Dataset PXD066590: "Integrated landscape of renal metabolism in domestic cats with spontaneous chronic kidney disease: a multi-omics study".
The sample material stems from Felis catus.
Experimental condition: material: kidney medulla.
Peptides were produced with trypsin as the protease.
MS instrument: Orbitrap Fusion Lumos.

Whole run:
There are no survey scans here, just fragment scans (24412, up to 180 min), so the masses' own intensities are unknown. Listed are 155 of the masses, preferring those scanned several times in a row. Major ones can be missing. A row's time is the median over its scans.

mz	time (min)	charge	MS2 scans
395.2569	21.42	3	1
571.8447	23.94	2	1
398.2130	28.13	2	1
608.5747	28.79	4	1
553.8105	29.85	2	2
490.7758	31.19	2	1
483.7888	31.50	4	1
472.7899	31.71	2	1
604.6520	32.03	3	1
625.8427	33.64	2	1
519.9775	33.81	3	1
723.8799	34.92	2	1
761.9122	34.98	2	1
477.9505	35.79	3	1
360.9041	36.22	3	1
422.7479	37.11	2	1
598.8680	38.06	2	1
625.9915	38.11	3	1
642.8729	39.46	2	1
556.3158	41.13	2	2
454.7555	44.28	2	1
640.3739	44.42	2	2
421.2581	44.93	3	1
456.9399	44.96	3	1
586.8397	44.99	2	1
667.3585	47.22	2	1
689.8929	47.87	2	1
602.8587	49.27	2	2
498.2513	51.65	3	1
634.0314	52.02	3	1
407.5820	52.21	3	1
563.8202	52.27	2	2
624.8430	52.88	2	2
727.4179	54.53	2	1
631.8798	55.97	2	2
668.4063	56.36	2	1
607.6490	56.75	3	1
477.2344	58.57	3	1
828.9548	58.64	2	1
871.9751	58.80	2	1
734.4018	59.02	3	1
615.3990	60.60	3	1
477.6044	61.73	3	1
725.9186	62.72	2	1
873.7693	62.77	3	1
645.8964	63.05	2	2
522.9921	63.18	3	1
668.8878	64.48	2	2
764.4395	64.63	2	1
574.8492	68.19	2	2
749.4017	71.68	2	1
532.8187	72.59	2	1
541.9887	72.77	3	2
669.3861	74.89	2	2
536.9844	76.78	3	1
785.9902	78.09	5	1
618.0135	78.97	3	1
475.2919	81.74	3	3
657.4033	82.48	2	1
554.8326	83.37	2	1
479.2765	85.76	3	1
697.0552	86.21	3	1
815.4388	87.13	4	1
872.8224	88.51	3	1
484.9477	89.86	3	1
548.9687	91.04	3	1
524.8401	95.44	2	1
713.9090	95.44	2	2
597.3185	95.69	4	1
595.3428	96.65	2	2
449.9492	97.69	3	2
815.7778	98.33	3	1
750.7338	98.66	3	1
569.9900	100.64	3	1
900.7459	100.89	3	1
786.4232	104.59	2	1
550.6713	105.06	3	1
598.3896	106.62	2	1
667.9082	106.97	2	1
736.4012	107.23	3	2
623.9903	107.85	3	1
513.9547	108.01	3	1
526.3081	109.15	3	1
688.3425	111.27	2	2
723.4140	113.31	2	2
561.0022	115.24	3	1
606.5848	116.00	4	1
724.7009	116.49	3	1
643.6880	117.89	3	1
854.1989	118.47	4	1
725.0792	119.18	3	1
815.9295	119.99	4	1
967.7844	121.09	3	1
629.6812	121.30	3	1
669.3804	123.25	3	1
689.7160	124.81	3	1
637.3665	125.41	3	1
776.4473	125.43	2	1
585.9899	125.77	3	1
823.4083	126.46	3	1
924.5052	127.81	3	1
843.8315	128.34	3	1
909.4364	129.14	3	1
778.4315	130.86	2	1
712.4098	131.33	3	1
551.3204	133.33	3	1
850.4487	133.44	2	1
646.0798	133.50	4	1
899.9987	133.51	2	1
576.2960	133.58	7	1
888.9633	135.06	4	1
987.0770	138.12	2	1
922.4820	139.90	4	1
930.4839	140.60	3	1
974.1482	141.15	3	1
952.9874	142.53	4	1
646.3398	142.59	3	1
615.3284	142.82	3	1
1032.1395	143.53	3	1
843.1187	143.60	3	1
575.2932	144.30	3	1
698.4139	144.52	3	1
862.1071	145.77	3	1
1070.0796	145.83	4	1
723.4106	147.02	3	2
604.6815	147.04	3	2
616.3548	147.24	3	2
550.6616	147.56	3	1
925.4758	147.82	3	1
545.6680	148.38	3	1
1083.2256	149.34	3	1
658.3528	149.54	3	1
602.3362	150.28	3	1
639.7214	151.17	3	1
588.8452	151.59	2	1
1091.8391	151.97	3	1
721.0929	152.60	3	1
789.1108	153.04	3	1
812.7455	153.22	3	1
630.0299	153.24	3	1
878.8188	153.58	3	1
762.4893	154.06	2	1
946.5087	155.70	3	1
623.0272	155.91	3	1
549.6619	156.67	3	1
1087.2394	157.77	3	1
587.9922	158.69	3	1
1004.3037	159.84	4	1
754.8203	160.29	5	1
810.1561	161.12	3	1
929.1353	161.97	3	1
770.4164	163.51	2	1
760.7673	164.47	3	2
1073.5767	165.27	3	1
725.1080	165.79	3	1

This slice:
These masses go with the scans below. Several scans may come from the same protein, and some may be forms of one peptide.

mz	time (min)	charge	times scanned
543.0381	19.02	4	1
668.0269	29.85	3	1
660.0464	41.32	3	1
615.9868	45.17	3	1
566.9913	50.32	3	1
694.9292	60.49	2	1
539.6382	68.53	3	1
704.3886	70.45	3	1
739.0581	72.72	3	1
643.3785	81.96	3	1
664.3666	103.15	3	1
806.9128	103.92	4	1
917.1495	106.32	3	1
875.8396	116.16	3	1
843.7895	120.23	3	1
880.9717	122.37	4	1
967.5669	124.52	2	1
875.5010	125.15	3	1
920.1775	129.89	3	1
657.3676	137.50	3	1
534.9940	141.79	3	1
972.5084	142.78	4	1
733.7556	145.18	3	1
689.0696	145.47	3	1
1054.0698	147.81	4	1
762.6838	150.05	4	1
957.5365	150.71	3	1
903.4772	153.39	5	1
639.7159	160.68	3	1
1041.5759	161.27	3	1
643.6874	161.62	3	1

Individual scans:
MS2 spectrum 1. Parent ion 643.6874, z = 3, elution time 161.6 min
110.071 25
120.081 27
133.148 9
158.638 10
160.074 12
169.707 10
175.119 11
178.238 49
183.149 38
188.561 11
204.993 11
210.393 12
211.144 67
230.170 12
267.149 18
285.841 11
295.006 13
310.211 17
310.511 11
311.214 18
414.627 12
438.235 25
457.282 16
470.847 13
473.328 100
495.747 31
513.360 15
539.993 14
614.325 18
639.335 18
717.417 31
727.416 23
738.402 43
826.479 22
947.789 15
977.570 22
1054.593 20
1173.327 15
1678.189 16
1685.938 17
Proposed sequence: [+229.1629]-FDFVHDLVLYLYR
Estimated confidence: 99%
From: Clathrin heavy chain (CLTC, A0ABI7Z5T9)
Assigned peaks: b4+ = 738.402, b6++ = 495.747, imm. F = 120.081, imm. H = 110.071, b5++ = 438.235, y5+ = 727.416, y6+ = 826.479, y8+ = 1054.593, b3+ = 639.335, y4+ = 614.325, intact tag = 230.170, y1+ = 175.119

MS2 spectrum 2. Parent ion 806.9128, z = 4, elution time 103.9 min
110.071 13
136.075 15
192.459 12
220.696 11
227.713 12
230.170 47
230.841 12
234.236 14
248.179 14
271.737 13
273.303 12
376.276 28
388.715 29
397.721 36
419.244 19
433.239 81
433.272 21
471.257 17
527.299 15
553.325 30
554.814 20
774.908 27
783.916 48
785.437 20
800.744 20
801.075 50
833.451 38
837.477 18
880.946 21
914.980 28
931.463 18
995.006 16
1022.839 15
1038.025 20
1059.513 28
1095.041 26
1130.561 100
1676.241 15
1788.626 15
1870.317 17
Proposed sequence: [+229.1629]-VHSPSGALEEC[+57.0215]YVTEIDQDK[+229.1629]YAVR
Estimated confidence: 90%
From: Calponin-homology (CH) domain-containing protein (FLNA, A0ABI7VSR4)
Assigned peaks: b7++ = 433.239, y11++ = 783.916, intact tag = 230.170, y12++ = 833.451, b6++ = 397.721, b3+ = 553.325, b6-H2O++ = 388.715, y15++ = 1059.513, y13++ = 914.980, y11-H2O++ = 774.908, y5++ = 433.272, y7++ = 554.814, y14++ = 995.006, imm. Y = 136.075, imm. H = 110.071

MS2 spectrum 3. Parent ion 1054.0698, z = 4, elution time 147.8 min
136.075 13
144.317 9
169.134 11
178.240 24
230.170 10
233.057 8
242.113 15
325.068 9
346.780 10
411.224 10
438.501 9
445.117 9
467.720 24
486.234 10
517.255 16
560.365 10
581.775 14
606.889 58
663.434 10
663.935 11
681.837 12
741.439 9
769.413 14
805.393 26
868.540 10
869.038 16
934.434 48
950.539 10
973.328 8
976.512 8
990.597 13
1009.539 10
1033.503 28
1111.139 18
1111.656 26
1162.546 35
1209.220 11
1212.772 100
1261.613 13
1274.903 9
Proposed sequence: [+229.1629]-EEGPYEVEVTYDGVPVPGSPFPLEALPPTK[+229.1629]PSK[+229.1629]
Estimated confidence: 90%
From: Calponin-homology (CH) domain-containing protein (FLNA, A0ABI7VSR4)
Assigned peaks: y7+ = 1212.772, y7++ = 606.889, b6+ = 934.434, b8+ = 1162.546, b7+ = 1033.503, b5+ = 805.393, y12++ isotope = 869.038, int PGS = 242.113, y14++ = 990.597, b9+ = 1261.613, imm. Y = 136.075, y8++ isotope = 663.935, y19++ = 1209.220, int PLEA = 411.224, y8++ = 663.434, intact tag = 230.170, y3+ = 560.365, y12++ = 868.540, int PGSPF = 486.234

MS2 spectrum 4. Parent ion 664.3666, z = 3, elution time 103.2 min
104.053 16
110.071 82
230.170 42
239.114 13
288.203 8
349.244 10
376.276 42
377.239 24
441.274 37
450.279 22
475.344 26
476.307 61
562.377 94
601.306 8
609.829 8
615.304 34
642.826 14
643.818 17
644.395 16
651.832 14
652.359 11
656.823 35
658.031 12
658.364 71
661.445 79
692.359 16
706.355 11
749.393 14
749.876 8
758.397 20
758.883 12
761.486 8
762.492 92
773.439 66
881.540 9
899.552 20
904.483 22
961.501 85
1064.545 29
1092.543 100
Proposed sequence: [+229.1629]-FVPAEMGMHTVSVK[+229.1629]
Estimated confidence: 99%
From: Calponin-homology (CH) domain-containing protein (FLNA, A0ABI7VSR4)
Assigned peaks: b8+ = 1092.543, y3+ = 562.377, y5+ = 762.492, b7+ = 961.501, imm. H = 110.071, y4+ = 661.445, precursor-H2O+++ = 658.364, b5+ = 773.439, b2+ = 476.307, intact tag = 230.170, y1+ = 376.276, y6-H2O++ = 441.274, b10-H2O++ = 656.823, b9++ = 615.304, a8+ = 1064.545, y2+ = 475.344, b1+ = 377.239, y6++ = 450.279, b6+ = 904.483, y6+ = 899.552, y12++ = 758.397, imm. M = 104.053, b4+ = 644.395, y12-H2O++ = 749.393, int HT = 239.114, b12++ = 758.883, b11-H2O++ = 706.355, a1+ = 349.244, y6-H2O+ = 881.540, b12-H2O++ = 749.876, y9++ = 609.829

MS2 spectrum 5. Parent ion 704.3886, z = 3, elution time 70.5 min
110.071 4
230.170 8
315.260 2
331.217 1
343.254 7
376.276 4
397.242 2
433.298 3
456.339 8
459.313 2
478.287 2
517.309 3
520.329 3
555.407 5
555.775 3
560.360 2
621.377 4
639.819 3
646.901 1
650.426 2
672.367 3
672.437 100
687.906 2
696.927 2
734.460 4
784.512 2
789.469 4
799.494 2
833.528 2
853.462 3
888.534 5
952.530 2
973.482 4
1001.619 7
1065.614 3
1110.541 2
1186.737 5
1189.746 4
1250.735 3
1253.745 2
Proposed sequence: [+229.1629]-TFPEPGDHPAVLTSGK[+229.1629]
Estimated confidence: 99%
From: Uridine-cytidine kinase (UCK1, A0ABI8AQE5)
Assigned peaks: intact tag = 230.170, y8+ = 1001.619, b7+ = 973.482, y4+ = 621.377, y5+ = 734.460, imm. H = 110.071, y1+ = 376.276, b8++ = 555.775, b10++ = 639.819, y2+ = 433.298, y3+ = 520.329, b2+ = 478.287, b8+ = 1110.541, y6+ = 833.528, b1+ = 331.217

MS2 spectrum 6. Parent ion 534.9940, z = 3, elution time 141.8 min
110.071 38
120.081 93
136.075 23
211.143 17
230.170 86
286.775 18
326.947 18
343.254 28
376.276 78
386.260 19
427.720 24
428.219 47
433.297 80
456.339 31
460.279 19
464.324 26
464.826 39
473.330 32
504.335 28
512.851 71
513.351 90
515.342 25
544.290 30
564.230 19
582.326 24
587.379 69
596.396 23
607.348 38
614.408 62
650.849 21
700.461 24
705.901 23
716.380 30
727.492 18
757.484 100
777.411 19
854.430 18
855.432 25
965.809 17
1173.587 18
Proposed sequence: [+229.1629]-LLMLGLDNAGK[+229.1629]
Estimated confidence: 98%
From: ADP-ribosylation factor-like protein 2 (ARL2, A0ABI8AR26)
Assigned peaks: b5+ = 757.484, intact tag = 230.170, y2+ = 433.297, y1+ = 376.276, b3+ = 587.379, b2+ = 456.339, y5-NH3+ = 716.380, b1+ = 343.254, y3+ = 504.335, b4+ = 700.461

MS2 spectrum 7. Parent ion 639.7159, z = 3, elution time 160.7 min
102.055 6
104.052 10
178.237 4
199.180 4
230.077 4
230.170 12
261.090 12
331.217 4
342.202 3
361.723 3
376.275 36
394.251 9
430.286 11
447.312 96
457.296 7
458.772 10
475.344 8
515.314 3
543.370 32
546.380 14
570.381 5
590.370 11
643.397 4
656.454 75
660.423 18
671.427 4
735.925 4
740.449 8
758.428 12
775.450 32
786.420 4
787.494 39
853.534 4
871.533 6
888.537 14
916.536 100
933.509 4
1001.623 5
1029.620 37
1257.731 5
Proposed sequence: [+229.1629]-NIITSIIDDLDVK[+229.1629]
Estimated confidence: 90%
From: VWFA domain-containing protein (COL6A6, A0ABI7ZNB0)
Assigned peaks: y1+ = 376.275, intact tag = 230.170, y3+ = 590.370, y2+ = 475.344, b5-H2O+ = 740.449, b2+ = 457.296, b3+ = 570.381, b6-H2O+ = 853.534, y6+ = 933.509, b4+ = 671.427

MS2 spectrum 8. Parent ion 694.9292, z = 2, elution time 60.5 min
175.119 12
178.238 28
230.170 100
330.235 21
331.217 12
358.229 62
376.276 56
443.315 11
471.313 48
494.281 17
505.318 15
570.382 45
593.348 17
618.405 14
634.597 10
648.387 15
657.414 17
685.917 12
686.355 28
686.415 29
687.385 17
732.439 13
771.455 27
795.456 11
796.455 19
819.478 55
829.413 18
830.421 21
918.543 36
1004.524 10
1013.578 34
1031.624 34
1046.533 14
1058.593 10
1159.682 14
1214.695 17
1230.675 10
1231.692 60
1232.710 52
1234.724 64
Proposed sequence: [+229.1629]-QLVSNLEK[+229.1629]
Estimated confidence: 99%
From: Myosin heavy chain 11 (MYH11, A0ABI7XLU1)
Assigned peaks: intact tag = 230.170, b1+ = 358.229, y1+ = 376.276, y5+ = 819.478, b2+ = 471.313, b3+ = 570.382, y6+ = 918.543, y7+ = 1031.624, b7+ = 1013.578, precursor-NH3++ = 686.415, b5+ = 771.455, a1+ = 330.235, b4+ = 657.414, y2+ = 505.318, y3+ = 618.405, y4+ = 732.439, a2+ = 443.315

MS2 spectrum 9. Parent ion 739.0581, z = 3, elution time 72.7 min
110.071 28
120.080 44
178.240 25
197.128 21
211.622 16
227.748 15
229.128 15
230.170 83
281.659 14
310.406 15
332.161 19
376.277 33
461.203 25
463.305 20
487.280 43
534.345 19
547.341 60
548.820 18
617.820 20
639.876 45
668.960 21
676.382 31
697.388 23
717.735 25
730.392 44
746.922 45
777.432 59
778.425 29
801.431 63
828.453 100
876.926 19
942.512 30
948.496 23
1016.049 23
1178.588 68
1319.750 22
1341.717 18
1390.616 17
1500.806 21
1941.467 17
Proposed sequence: SPFEVYVDK[+229.1629]SQGDASK[+229.1629]
Estimated confidence: 99%
From: Calponin-homology (CH) domain-containing protein (FLNA, A0ABI7VSR4)
Assigned peaks: y11++ = 828.453, intact tag = 230.170, y8++ = 639.876, y10++ = 746.922, imm. F = 120.080, y1+ = 376.277, y13++ = 942.512, b4+ = 461.203, y14++ = 1016.049, y9++ = 697.388, y2+ = 463.305, y3+ = 534.345, b3+ = 332.161

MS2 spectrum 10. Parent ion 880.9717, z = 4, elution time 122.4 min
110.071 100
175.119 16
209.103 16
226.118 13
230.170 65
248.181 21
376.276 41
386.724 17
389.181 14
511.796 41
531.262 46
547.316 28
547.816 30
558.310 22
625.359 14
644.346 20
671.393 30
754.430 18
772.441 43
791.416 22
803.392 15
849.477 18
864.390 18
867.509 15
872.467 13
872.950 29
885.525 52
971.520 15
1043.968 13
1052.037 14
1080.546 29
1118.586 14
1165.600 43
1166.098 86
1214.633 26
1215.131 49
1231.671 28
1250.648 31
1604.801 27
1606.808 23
Proposed sequence: [+229.1629]-AEQITIHAVGIGEANK[+229.1629]EELQQIAGEEER
Estimated confidence: 90%
From: VWFA domain-containing protein (COL6A6, A0ABI7ZNB0)
Assigned peaks: imm. H = 110.071, intact tag = 230.170, b6+ = 885.525, y20++ isotope = 1215.131, b5+ = 772.441, b7++ = 511.796, b8++ isotope = 547.816, b4+ = 671.393, b8++ = 547.316, y20++ = 1214.633, b3+ = 558.310, b5-H2O+ = 754.430, y1+ = 175.119, y7+ = 803.392, b6-H2O+ = 867.509, b10++ = 625.359

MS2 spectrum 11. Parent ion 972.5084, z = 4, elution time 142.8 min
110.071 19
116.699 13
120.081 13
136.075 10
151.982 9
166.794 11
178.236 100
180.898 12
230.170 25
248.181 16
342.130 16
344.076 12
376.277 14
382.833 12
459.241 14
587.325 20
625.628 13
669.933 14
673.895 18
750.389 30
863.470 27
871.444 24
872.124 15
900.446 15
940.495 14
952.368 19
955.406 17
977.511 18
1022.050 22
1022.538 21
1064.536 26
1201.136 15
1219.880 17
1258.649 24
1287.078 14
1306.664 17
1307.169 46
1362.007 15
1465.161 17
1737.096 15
Proposed sequence: [+229.1629]-LDEYLNSPLPDEIDENSMEDIK[+229.1629]FSTRK[+229.1629] as its M+1 isotope
Estimated confidence: 90%
From: Chloride intracellular channel protein (CLIC4, A0ABI8AD37)
Assigned peaks: y18++ isotope = 1307.169, b4+ = 750.389, b5+ = 863.470, b7+ = 1064.536, intact tag = 230.170, y18+++ = 871.444, y13++ = 1022.050, b3+ = 587.325, b6+ = 977.511, y18++ = 1306.664, int PDE = 342.130, y1+ = 376.277, imm. F = 120.081, imm. Y = 136.075

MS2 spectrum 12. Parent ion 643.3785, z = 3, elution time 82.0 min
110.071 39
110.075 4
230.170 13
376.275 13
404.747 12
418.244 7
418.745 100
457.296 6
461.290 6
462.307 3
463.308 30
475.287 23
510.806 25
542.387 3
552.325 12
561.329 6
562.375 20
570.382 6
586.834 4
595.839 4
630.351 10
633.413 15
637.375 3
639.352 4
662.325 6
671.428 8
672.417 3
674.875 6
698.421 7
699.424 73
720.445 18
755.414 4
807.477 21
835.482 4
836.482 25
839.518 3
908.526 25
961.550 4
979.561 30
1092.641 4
Proposed sequence: [+229.1629]-LNLEHIATSSAVSK[+229.1629]
Estimated confidence: 99%
From: Vacuolar protein sorting-associated protein 35 (VPS35, A0ABI7W6R7)
Assigned peaks: b5++ = 418.745, b4+ = 699.424, imm. H = 110.071, y2+ = 463.308, y8+ = 979.561, b7++ = 510.806, b5+ = 836.482, y7+ = 908.526, b6++ = 475.287, y6+ = 807.477, y3+ = 562.375, y5+ = 720.445, y4+ = 633.413, y1+ = 376.275, intact tag = 230.170, b8-H2O++ = 552.325, a4+ = 671.428, b11-H2O++ = 674.875, b3+ = 570.382, b8++ = 561.329, b2+ = 457.296, y8-H2O+ = 961.550, b10-H2O++ = 639.352, y9+ = 1092.641, b9-H2O++ = 595.839, a3+ = 542.387, precursor-H2O+++ = 637.375

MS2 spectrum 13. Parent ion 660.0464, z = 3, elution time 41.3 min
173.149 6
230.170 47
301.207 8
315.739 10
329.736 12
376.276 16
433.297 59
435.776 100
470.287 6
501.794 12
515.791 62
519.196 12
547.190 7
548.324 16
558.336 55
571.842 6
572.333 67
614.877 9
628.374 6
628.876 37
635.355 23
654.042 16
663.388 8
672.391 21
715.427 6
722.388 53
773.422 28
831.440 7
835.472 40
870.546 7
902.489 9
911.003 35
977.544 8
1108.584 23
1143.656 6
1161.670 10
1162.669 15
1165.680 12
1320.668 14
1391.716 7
Proposed sequence: [+229.1629]-AK[+229.1629]PDC[+57.0215]IISSDGK[+229.1629]
Estimated confidence: 99%
From: Fatty acid binding protein 5 (A0ABI7W789)
Assigned peaks: b4++ = 435.776, b6++ = 572.333, b5++ = 515.791, y2+ = 433.297, y5+ = 722.388, intact tag = 230.170, y6+ = 835.472, b7++ = 628.876, b10++ = 773.422, y8+ = 1108.584, y4+ = 635.355, b8++ = 672.391, precursor-H2O+++ = 654.042, y3+ = 548.324, y1+ = 376.276, y10+ = 1320.668, b2++ = 329.736, b8-H2O++ = 663.388, b1+ = 301.207, b4+ = 870.546, b6+ = 1143.656

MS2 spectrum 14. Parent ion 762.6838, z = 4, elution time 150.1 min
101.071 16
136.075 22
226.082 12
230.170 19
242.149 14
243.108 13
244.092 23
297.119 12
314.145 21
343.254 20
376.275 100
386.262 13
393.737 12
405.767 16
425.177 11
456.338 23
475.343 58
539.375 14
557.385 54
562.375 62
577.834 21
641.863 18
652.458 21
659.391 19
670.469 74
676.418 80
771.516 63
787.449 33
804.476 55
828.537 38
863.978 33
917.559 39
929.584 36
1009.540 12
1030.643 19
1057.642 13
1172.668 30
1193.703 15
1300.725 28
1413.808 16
Proposed sequence: [+229.1629]-IITITGTQDQIQNAQYLLQNSVK[+229.1629]
Estimated confidence: 99%
From: Heterogeneous nuclear ribonucleoprotein K (HNRNPK, A0ABI7WK84)
Assigned peaks: y1+ = 376.275, y4+ = 676.418, b4+ = 670.469, b5+ = 771.516, y3+ = 562.375, y2+ = 475.343, y5+ = 804.476, b3+ = 557.385, y6+ = 917.559, b6+ = 828.537, b7+ = 929.584, y5-NH3+ = 787.449, b9+ = 1172.668, b10+ = 1300.725, int QD = 244.092, b2+ = 456.338, imm. Y = 136.075, int QNA = 314.145, b4-H2O+ = 652.458, b1+ = 343.254, y7+ = 1030.643, intact tag = 230.170, y4-NH3+ = 659.391, imm. Q = 101.071, b11+ = 1413.808, y8+ = 1193.703, int QI = 242.149, b3-H2O+ = 539.375, int QN = 243.108, b8+ = 1057.642, y5-H2O++ = 393.737

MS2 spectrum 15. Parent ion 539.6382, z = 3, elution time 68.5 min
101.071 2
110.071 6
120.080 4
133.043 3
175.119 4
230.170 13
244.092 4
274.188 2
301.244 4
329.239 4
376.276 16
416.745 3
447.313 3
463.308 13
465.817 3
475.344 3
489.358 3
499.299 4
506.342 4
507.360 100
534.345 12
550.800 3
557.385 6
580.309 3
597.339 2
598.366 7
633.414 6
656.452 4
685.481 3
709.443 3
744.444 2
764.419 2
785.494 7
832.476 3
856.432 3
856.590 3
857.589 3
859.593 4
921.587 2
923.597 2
Proposed sequence: QNLQIC[+57.0215]VQVASK[+229.1629]
Estimated confidence: 65%
Other contenders: QNLQLC[+57.0215]VQVASK[+229.1629] (35%)
These differ only by I and L, which have the same mass.
From: Clathrin heavy chain (CLTC, A0ABI7Z5T9)
Assigned peaks for the first candidate: y1+ = 376.276, intact tag = 230.170, y2+ = 463.308, y3+ = 534.345, y4+ = 633.414, imm. C(cam) = 133.043, b5-NH3+ = 580.309, b7+ = 856.432, a1+ = 101.071, b5+ = 597.339, y5-NH3+ = 744.444

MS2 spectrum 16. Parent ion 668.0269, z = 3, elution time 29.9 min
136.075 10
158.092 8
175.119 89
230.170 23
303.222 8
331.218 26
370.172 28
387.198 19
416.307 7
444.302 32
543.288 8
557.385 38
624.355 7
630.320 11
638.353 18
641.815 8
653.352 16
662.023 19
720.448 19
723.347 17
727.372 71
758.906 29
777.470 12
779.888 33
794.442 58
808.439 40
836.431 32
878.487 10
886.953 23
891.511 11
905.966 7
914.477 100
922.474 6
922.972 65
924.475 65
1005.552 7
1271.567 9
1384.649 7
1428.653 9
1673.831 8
Proposed sequence: [+229.1629]-TIIYGNNNRPSGVPDR
Estimated confidence: 75%
Other contenders: something unlisted (25%)
Assigned peaks: b15++ = 914.477, y1+ = 175.119, y7+ = 727.372, b13++ = 808.439, b3+ = 557.385, y14++ = 779.888, y15++ = 836.431, b2+ = 444.302, b12++ = 758.906, y3-NH3+ = 370.172, b1+ = 331.218, intact tag = 230.170, precursor-H2O+++ = 662.023, b4+ = 720.448, y3+ = 387.198, b9++ = 638.353, y13++ = 723.347, b5+ = 777.470, y6+ = 630.320, b6+ = 891.511, imm. Y = 136.075, y13-NH3+ = 1428.653, y12++ = 641.815, y5+ = 543.288, a1+ = 303.222, y1-NH3+ = 158.092, a2+ = 416.307, b15-NH3++ = 905.966, b7+ = 1005.552

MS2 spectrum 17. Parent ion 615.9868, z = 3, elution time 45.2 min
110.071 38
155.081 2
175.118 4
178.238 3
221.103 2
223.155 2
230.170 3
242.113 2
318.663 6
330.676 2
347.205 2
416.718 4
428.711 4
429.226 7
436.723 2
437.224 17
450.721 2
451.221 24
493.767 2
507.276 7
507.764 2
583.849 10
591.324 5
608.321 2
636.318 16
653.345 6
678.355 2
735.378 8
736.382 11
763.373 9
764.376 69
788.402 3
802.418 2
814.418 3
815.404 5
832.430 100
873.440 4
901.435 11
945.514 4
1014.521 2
Proposed sequence: [+229.1629]-YNEQHIPGSPFTAR
Estimated confidence: 99%
From: Calponin-homology (CH) domain-containing protein (FLNA, A0ABI7VSR4)
Assigned peaks: y8+ = 832.430, b4+ = 764.376, imm. H = 110.071, b5++ = 451.221, b3+ = 636.318, b5+ = 901.435, a4+ = 736.382, y7+ = 735.378, b2+ = 507.276, y5+ = 591.324, y8-NH3+ = 815.404, y9+ = 945.514, y8++ = 416.718, a5+ = 873.440, y1+ = 175.118, y8-H2O+ = 814.418, intact tag = 230.170, a3+ = 608.321, int PGS = 242.113, int PG = 155.081, y6-H2O++ = 330.676, b6++ = 507.764, b6+ = 1014.521, y3+ = 347.205, y6+ = 678.355

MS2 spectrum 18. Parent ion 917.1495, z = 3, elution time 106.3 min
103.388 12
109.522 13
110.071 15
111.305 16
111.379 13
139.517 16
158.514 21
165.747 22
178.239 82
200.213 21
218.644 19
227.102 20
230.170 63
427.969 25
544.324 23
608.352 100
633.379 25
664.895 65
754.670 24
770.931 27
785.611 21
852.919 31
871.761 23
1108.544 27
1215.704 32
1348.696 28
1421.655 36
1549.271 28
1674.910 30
Proposed sequence: [+229.1629]-LEK[+229.1629]EEQIPDGMC[+57.0215]IDAEGK[+229.1629]
Estimated confidence: 90%
From: Regucalcin (RGN, A0ABI7W8U4)
Assigned peaks: b6++ = 608.352, b7++ = 664.895, intact tag = 230.170, y11+ = 1421.655, b6+ = 1215.704, b9++ = 770.931, y4+ = 633.379, b5++ = 544.324

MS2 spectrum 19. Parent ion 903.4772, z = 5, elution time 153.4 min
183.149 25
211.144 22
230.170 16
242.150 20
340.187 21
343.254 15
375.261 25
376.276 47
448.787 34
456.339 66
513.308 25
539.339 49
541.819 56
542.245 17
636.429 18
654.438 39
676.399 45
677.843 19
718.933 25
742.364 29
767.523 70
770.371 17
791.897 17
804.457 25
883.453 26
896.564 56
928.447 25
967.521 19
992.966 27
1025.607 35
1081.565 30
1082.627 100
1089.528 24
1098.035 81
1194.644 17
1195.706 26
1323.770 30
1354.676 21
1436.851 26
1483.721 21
Proposed sequence: [+229.1629]-IIPTLEEGLQLPSPTATSQLPLESDAVEC[+57.0215]LNYQHYK[+229.1629]
Estimated confidence: 99%
From: Heterogeneous nuclear ribonucleoprotein K (HNRNPK, A0ABI7WK84)
Assigned peaks: b8+ = 1082.627, y16++ = 1098.035, b5+ = 767.523, b2+ = 456.339, b6+ = 896.564, y2+ = 539.339, y1+ = 376.276, y3+ = 676.399, b4+ = 654.438, b7+ = 1025.607, b10+ = 1323.770, y6+ = 1081.565, y9++ = 742.364, y14++ = 992.966, b9+ = 1195.706, b11+ = 1436.851, int IP-CO = 183.149, y4+ = 804.457, y13++ = 928.447, y16-NH3++ = 1089.528, int IP = 211.144, y9+ = 1483.721, int PLE = 340.187, y8+ = 1354.676, int LQ = 242.150, y8++ = 677.843, y5+ = 967.521, b4-H2O+ = 636.429, y7+ = 1194.644, y10++ = 791.897, int PLESD = 542.245, intact tag = 230.170, b1+ = 343.254

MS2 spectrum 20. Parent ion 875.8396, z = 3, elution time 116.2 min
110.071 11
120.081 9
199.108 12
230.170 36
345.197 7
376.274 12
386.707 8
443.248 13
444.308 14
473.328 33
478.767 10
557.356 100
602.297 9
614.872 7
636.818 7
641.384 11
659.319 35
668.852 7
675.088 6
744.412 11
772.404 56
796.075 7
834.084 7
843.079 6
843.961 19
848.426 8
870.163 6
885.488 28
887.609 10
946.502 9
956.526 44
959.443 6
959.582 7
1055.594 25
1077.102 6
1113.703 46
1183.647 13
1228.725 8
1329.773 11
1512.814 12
Proposed sequence: [+229.1629]-DAGEGLLAVQITDPEGK[+229.1629]PK[+229.1629]
Estimated confidence: 99%
From: Calponin-homology (CH) domain-containing protein (FLNA, A0ABI7VSR4)
Assigned peaks: y6++ = 557.356, b6+ = 772.404, y6+ = 1113.703, b8+ = 956.526, intact tag = 230.170, b5+ = 659.319, y2+ = 473.328, b7+ = 885.488, b9+ = 1055.594, y4++ = 444.308, b10+ = 1183.647, b13+ = 1512.814, y1+ = 376.274, y8+ = 1329.773, a6+ = 744.412, int PEGK[+229.1629] = 641.384, y4+ = 887.609, b4+ = 602.297, y7+ = 1228.725, y7++ = 614.872, b1+ = 345.197, precursor-NH3+++ = 870.163, b17++ = 1077.102

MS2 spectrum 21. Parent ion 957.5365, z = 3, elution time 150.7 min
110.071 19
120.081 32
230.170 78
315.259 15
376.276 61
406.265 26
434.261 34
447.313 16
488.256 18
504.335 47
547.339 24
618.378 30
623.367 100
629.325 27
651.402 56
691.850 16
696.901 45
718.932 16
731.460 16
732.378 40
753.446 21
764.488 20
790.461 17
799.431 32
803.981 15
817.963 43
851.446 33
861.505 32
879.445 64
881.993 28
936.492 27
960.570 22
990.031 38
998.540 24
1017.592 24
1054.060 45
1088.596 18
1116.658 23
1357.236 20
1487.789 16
Proposed sequence: [+229.1629]-GINIYAVGVGEANPLELEAIAGNK[+229.1629]
Estimated confidence: 90%
Other contenders: [+229.1629]-GFPIK[+229.1629]EDFLEQSEQLFGAK[+229.1629] (5%)
More than one sequence is compatible with the scan.
From: VWFA domain-containing protein (COL6A6, A0ABI7ZNB0)
Assigned peaks for the first candidate: intact tag = 230.170, y1+ = 376.276, b6+ = 861.505, y4+ = 618.378, b8+ = 1017.592, y3+ = 547.339, b9+ = 1116.658, b7+ = 960.570, b5+ = 790.461, y5+ = 731.460

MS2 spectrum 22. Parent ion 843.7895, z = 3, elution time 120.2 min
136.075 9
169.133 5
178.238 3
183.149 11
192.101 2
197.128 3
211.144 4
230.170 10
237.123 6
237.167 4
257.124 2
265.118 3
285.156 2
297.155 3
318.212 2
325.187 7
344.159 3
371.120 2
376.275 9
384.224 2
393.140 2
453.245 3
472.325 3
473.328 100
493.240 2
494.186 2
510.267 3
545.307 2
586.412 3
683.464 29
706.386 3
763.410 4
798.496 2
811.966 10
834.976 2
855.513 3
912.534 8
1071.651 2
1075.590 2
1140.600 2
Proposed sequence: YTPVQQGPVGINVTYGGDPIPK[+229.1629]
Estimated confidence: 90%
From: Calponin-homology (CH) domain-containing protein (FLNA, A0ABI7VSR4)
Assigned peaks: y2+ = 473.328, y4+ = 683.464, int PI-CO = 183.149, intact tag = 230.170, imm. Y = 136.075, y1+ = 376.275, y7+ = 912.534, int PVQ = 325.187, a2+ = 237.123, int PV-CO = 169.133, int PI = 211.144, y2++ = 237.167, b2+ = 265.118, int PVQQ = 453.245, int PV = 197.128, b3-H2O+ = 344.159, y6+ = 855.513, int PVQQG = 510.267, y3+ = 586.412, y8+ = 1075.590, int YGGD = 393.140, y5+ = 798.496, b11+ = 1140.600, int GIN = 285.156, int VGIN = 384.224, int QQ = 257.124

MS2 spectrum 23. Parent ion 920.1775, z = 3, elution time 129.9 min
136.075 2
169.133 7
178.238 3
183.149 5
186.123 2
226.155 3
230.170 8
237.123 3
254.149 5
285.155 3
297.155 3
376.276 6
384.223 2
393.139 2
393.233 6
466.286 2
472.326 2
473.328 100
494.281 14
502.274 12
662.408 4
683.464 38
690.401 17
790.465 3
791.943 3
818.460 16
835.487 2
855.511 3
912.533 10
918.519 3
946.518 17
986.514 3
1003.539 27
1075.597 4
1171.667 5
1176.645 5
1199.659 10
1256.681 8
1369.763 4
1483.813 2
Against scan 22, the neutral mass is about 229.16 Da heavier. Recurring here: scan 22's y1+, y2+, y4+, y6+, y7+ and y8+. Moved by the same mass: that scan's b2+ to 494.281, b11+ to 1369.763.
Proposed sequence: [+229.1629]-YTPVQQGPVGINVTYGGDPIPK[+229.1629]
Estimated confidence: 99%
From: Calponin-homology (CH) domain-containing protein (FLNA, A0ABI7VSR4)
Assigned peaks: y2+ = 473.328, y4+ = 683.464, b7+ = 1003.539, b4+ = 690.401, b6+ = 946.518, b5+ = 818.460, b2+ = 494.281, b9+ = 1199.659, y7+ = 912.533, intact tag = 230.170, b10+ = 1256.681, y1+ = 376.276, b1+ = 393.233, y9+ = 1176.645, int GPV = 254.149, a9+ = 1171.667, b11+ = 1369.763, y8+ = 1075.597, a4+ = 662.408, b7-NH3+ = 986.514, y6+ = 855.511, a6+ = 918.519, int GIN = 285.155, a5+ = 790.465, int VGIN = 384.223, imm. Y = 136.075, int YGGD = 393.139, a2+ = 466.286, b12+ = 1483.813

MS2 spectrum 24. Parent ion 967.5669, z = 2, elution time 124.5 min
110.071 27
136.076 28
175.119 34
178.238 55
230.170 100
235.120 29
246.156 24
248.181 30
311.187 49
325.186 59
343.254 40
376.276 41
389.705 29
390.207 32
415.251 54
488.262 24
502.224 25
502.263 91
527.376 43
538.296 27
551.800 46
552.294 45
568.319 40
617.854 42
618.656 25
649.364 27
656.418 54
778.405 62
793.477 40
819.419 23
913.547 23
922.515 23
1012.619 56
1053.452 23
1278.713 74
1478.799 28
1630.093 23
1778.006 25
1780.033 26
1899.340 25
Proposed sequence: [+229.1629]-LLAEHEVNVLVLEAR
Estimated confidence: 99%
From: Amine oxidase (MAOA, A0ABI7VTN5)
Assigned peaks: intact tag = 230.170, y11+ = 1278.713, y9+ = 1012.619, b4+ = 656.418, b3+ = 527.376, b9++ = 617.854, b1+ = 343.254, b5+ = 793.477, b8++ = 568.319, y1+ = 175.119, y13+ = 1478.799, imm. H = 110.071, y2+ = 246.156, y8+ = 913.547, b6+ = 922.515

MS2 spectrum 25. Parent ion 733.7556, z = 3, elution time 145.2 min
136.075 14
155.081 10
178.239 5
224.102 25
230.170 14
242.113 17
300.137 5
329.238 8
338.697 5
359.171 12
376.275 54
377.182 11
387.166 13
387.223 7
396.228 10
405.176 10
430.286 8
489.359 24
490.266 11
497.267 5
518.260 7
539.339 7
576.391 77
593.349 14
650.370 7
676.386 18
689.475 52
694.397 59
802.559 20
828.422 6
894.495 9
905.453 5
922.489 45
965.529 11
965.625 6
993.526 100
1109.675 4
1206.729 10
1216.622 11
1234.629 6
Proposed sequence: [+229.1629]-VTYTPMAPGSYLISIK[+229.1629]
Estimated confidence: 99%
From: Calponin-homology (CH) domain-containing protein (FLNA, A0ABI7VSR4)
Assigned peaks: b7+ = 993.526, y3+ = 576.391, b4+ = 694.397, y1+ = 376.275, y4+ = 689.475, b6+ = 922.489, int PGS-H2O = 224.102, y2+ = 489.359, y5+ = 802.559, b4-H2O+ = 676.386, int PGS = 242.113, b3+ = 593.349, imm. Y = 136.075, intact tag = 230.170, a7+ = 965.529, b10-H2O+ = 1216.622, int PGSY = 405.176, int PG = 155.081, y9+ = 1206.729, a6+ = 894.495, b2+ = 430.286, b1+ = 329.238, int PGSYL = 518.260, y6+ = 965.625, b10+ = 1234.629, int PMA = 300.137, y8+ = 1109.675

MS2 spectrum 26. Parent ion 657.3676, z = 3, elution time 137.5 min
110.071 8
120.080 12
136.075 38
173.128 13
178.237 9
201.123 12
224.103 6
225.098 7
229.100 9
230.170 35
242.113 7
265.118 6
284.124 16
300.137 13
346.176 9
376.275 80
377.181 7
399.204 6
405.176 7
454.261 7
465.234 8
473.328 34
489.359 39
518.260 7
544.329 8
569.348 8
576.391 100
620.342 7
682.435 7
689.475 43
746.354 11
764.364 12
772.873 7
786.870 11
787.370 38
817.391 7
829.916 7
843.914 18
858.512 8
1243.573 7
Compared with scan 25, this peptide measures about 229.16 Da lighter. Recurring here: that scan's y1+, y2+, y3+ and y4+. Moved by the same mass: scan 25's b2+ to 201.123, b4+ to 465.234, b7+ to 764.364.
Proposed sequence: VTYTPMAPGSYLISIK[+229.1629]
Estimated confidence: 90%
From: Calponin-homology (CH) domain-containing protein (FLNA, A0ABI7VSR4)
Assigned peaks: y3+ = 576.391, y1+ = 376.275, y4+ = 689.475, y2+ = 489.359, imm. Y = 136.075, intact tag = 230.170, a2+ = 173.128, int PMA = 300.137, b2+ = 201.123, b7+ = 764.364, b7-H2O+ = 746.354, b3-H2O+ = 346.176, int PM = 229.100, b4+ = 465.234, int PGS = 242.113, int PGSYL = 518.260, int PGSY = 405.176, int TY = 265.118, int PGS-H2O = 224.103

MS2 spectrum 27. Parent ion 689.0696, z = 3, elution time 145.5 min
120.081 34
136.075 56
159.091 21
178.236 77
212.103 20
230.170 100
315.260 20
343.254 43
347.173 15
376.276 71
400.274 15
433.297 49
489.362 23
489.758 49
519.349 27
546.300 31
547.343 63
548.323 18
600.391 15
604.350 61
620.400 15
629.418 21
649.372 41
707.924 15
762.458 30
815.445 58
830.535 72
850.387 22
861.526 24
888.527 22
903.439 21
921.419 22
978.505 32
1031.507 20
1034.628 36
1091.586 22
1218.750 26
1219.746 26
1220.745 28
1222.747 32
Proposed sequence: [+229.1629]-TSSVPNYLIVLTDGK[+229.1629]
Estimated confidence: 99%
From: VWFA domain-containing protein (COL6A6, A0ABI7ZNB0)
Assigned peaks: intact tag = 230.170, y1+ = 376.276, b4+ = 604.350, b6+ = 815.445, imm. Y = 136.075, y2+ = 433.297, y4+ = 649.372, b7+ = 978.505, y5+ = 762.458, y6+ = 861.526, b8+ = 1091.586, y3+ = 548.323

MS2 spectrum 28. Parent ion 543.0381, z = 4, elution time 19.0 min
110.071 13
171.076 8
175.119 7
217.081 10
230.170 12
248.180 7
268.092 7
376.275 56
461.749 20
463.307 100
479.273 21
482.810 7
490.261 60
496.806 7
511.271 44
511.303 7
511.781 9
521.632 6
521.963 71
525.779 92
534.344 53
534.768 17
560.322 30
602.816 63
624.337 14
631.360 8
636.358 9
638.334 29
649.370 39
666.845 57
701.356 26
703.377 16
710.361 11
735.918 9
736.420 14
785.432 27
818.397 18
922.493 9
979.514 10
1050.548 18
Proposed sequence: [+229.1629]-TASAPQHGAPGAGSTDASK[+229.1629]
Estimated confidence: 99%
From: Calponin-homology (CH) domain-containing protein (FLNA, A0ABI7VSR4)
Assigned peaks: y2+ = 463.307, b9++ = 525.779, b11++ = 602.816, b8++ = 490.261, b13++ = 666.845, y1+ = 376.275, y3+ = 534.344, y4+ = 649.370, b4+ = 560.322, b12++ = 638.334, b6+ = 785.432, b14-H2O++ = 701.356, b7++ = 461.749, b16++ = 818.397, b9+ = 1050.548, imm. H = 110.071, intact tag = 230.170, b14++ = 710.361, b8+ = 979.514, int TD = 217.081, b7+ = 922.493, y4-H2O+ = 631.360

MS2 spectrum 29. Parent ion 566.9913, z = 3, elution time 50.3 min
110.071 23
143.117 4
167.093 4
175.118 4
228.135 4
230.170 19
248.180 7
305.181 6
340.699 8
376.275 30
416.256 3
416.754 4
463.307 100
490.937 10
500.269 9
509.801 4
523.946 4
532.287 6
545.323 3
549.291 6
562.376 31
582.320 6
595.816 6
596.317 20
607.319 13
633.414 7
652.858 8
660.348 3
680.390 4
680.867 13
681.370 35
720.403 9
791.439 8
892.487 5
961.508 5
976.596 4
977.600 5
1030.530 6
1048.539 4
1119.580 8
Against scan 12, the neutral mass is about 229.16 Da lighter. Shared peaks include scan 12's y1+, y2+, y3+ and y4+. Moved by the same mass: scan 12's b2+ to 228.135, b5+ to 607.319.
Proposed sequence: LNLEHIATSSAVSK[+229.1629]
Estimated confidence: 99%
From: Vacuolar protein sorting-associated protein 35 (VPS35, A0ABI7W6R7)
Assigned peaks: y2+ = 463.307, y3+ = 562.376, y1+ = 376.275, imm. H = 110.071, intact tag = 230.170, b5+ = 607.319, b6+ = 720.403, b7+ = 791.439, b11-H2O+ = 1119.580, y4+ = 633.414, b8+ = 892.487, b9-H2O+ = 961.508, b2+ = 228.135, b10-H2O+ = 1048.539

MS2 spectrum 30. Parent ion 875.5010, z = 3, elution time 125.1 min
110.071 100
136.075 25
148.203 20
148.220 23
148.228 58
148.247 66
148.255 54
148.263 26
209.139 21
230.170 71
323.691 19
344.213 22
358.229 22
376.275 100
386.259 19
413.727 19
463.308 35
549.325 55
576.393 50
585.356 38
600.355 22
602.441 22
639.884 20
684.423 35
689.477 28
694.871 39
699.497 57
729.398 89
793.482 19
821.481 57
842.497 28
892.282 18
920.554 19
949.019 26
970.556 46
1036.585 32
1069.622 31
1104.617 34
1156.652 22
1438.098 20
Proposed sequence: [+229.1629]-NQIVHVPQEAYDSTLPLIK[+229.1629] as its M+1 isotope
Estimated confidence: 98%
From: non-specific serine/threonine protein kinase (CDC42BPB, A0ABI7X6C2)
Assigned peaks: y1+ = 376.275, imm. H = 110.071, intact tag = 230.170, y4+ = 699.497, b5+ = 821.481, b3+ = 585.356, b4+ = 684.423, imm. Y = 136.075, y3+ = 602.441, b1+ = 344.213, y9++ = 639.884, b6+ = 920.554
Probably co-isolated: [+229.1629]-GVYPPVQVHVTLGNEDLTVK[+229.1629] [z=3] - b2+ = 386.259, b3+ = 549.325, y3+ = 576.393, y4+ = 689.477, b6+ = 842.497, b7+ = 970.556, b8+ = 1069.622, y8+ = 1104.617

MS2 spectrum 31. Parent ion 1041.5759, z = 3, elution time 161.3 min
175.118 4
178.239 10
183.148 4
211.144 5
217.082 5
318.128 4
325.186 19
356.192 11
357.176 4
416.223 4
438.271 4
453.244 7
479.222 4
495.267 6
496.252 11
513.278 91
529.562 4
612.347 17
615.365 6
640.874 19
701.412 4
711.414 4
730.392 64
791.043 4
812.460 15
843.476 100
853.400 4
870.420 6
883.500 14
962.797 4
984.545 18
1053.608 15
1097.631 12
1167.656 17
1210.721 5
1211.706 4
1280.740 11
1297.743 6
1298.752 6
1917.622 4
Proposed sequence: [+229.1629]-VGSAADIPINISETDLSLLTATVVPPSGR
Estimated confidence: 99%
From: Calponin-homology (CH) domain-containing protein (FLNA, A0ABI7VSR4)
Assigned peaks: b7+ = 843.476, y5+ = 513.278, b6+ = 730.392, int PIN = 325.186, y10+ = 984.545, b10+ = 1167.656, y6+ = 612.347, b9+ = 1053.608, y8+ = 812.460, y9+ = 883.500, y11+ = 1097.631, y5-NH3+ = 496.252, b11+ = 1280.740, b5+ = 615.365, y13+ isotope = 1298.752, y5-H2O+ = 495.267, y13+ = 1297.743, y12+ = 1210.721, int IP = 211.144, int SE = 217.082, y1+ = 175.118, int IP-CO = 183.148, y4+ = 416.223, int IPIN = 438.271, y7+ = 711.414, int SET = 318.128

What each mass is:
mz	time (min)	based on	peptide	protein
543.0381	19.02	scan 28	[+229.1629]-TASAPQHGAPGAGSTDASK[+229.1629]	FLNA
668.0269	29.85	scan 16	[+229.1629]-TIIYGNNNRPSGVPDR (uncertain)	-
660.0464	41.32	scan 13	[+229.1629]-AK[+229.1629]PDC[+57.0215]IISSDGK[+229.1629]	Fatty acid binding protein 5 (A0ABI7W789)
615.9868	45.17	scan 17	[+229.1629]-YNEQHIPGSPFTAR	FLNA
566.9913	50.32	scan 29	LNLEHIATSSAVSK[+229.1629]	VPS35
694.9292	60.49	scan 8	[+229.1629]-QLVSNLEK[+229.1629]	MYH11
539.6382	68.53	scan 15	QNLQIC[+57.0215]VQVASK[+229.1629] (I or L uncertain)	CLTC
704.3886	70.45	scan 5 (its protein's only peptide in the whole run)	[+229.1629]-TFPEPGDHPAVLTSGK[+229.1629]	UCK1 (rests on one peptide)
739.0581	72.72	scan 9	SPFEVYVDK[+229.1629]SQGDASK[+229.1629]	FLNA
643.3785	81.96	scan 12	[+229.1629]-LNLEHIATSSAVSK[+229.1629]	VPS35
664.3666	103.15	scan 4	[+229.1629]-FVPAEMGMHTVSVK[+229.1629]	FLNA
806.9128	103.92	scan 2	[+229.1629]-VHSPSGALEEC[+57.0215]YVTEIDQDK[+229.1629]YAVR	FLNA
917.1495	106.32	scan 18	[+229.1629]-LEK[+229.1629]EEQIPDGMC[+57.0215]IDAEGK[+229.1629]	RGN
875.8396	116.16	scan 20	[+229.1629]-DAGEGLLAVQITDPEGK[+229.1629]PK[+229.1629]	FLNA
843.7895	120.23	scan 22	YTPVQQGPVGINVTYGGDPIPK[+229.1629]	FLNA
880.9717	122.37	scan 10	[+229.1629]-AEQITIHAVGIGEANK[+229.1629]EELQQIAGEEER	COL6A6
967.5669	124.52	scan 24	[+229.1629]-LLAEHEVNVLVLEAR	MAOA
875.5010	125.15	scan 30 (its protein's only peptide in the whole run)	[+229.1629]-NQIVHVPQEAYDSTLPLIK[+229.1629] as its M+1 isotope	CDC42BPB (rests on one peptide)
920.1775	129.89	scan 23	[+229.1629]-YTPVQQGPVGINVTYGGDPIPK[+229.1629]	FLNA
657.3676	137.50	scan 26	VTYTPMAPGSYLISIK[+229.1629]	FLNA
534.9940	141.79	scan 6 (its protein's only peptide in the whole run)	[+229.1629]-LLMLGLDNAGK[+229.1629]	ARL2 (rests on one peptide)
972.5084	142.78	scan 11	[+229.1629]-LDEYLNSPLPDEIDENSMEDIK[+229.1629]FSTRK[+229.1629] as its M+1 isotope	CLIC4
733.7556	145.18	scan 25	[+229.1629]-VTYTPMAPGSYLISIK[+229.1629]	FLNA
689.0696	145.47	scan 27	[+229.1629]-TSSVPNYLIVLTDGK[+229.1629]	COL6A6
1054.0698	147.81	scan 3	[+229.1629]-EEGPYEVEVTYDGVPVPGSPFPLEALPPTK[+229.1629]PSK[+229.1629]	FLNA
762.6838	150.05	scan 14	[+229.1629]-IITITGTQDQIQNAQYLLQNSVK[+229.1629]	HNRNPK
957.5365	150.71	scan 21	[+229.1629]-GINIYAVGVGEANPLELEAIAGNK[+229.1629]	COL6A6
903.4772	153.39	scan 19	[+229.1629]-IIPTLEEGLQLPSPTATSQLPLESDAVEC[+57.0215]LNYQHYK[+229.1629]	HNRNPK
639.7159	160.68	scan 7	[+229.1629]-NIITSIIDDLDVK[+229.1629]	COL6A6
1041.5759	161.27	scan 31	[+229.1629]-VGSAADIPINISETDLSLLTATVVPPSGR	FLNA
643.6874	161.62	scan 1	[+229.1629]-FDFVHDLVLYLYR	CLTC

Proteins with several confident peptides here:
- Scans 1 and 15: 2 peptides of Clathrin heavy chain (CLTC, A0ABI7Z5T9). These scans cover residues 677-688 and 781-793 of its 1682 residues.
- Scans 2, 3, 4, 9, 17, 20, 22, 23, 25, 26, 28 and 31: 10 peptides of Calponin-homology (CH) domain-containing protein (FLNA, A0ABI7VSR4). These scans cover residues 368-383, 937-958, 1037-1069, 1574-1592, 1938-1951, 1965-1993, 2202-2215, 2368-2391, 2485-2500 and 2541-2559 of its 2647 residues.
- Scans 7, 10, 21 and 27: 4 peptides of VWFA domain-containing protein (COL6A6, A0ABI7ZNB0). These scans cover residues 536-550, 564-591, 941-964 and 1776-1788 of its 2607 residues.
- Scans 14 and 19: 2 peptides of Heterogeneous nuclear ribonucleoprotein K (HNRNPK, A0ABI7WK84). These scans cover residues 104-139 and 434-456 of its 464 residues.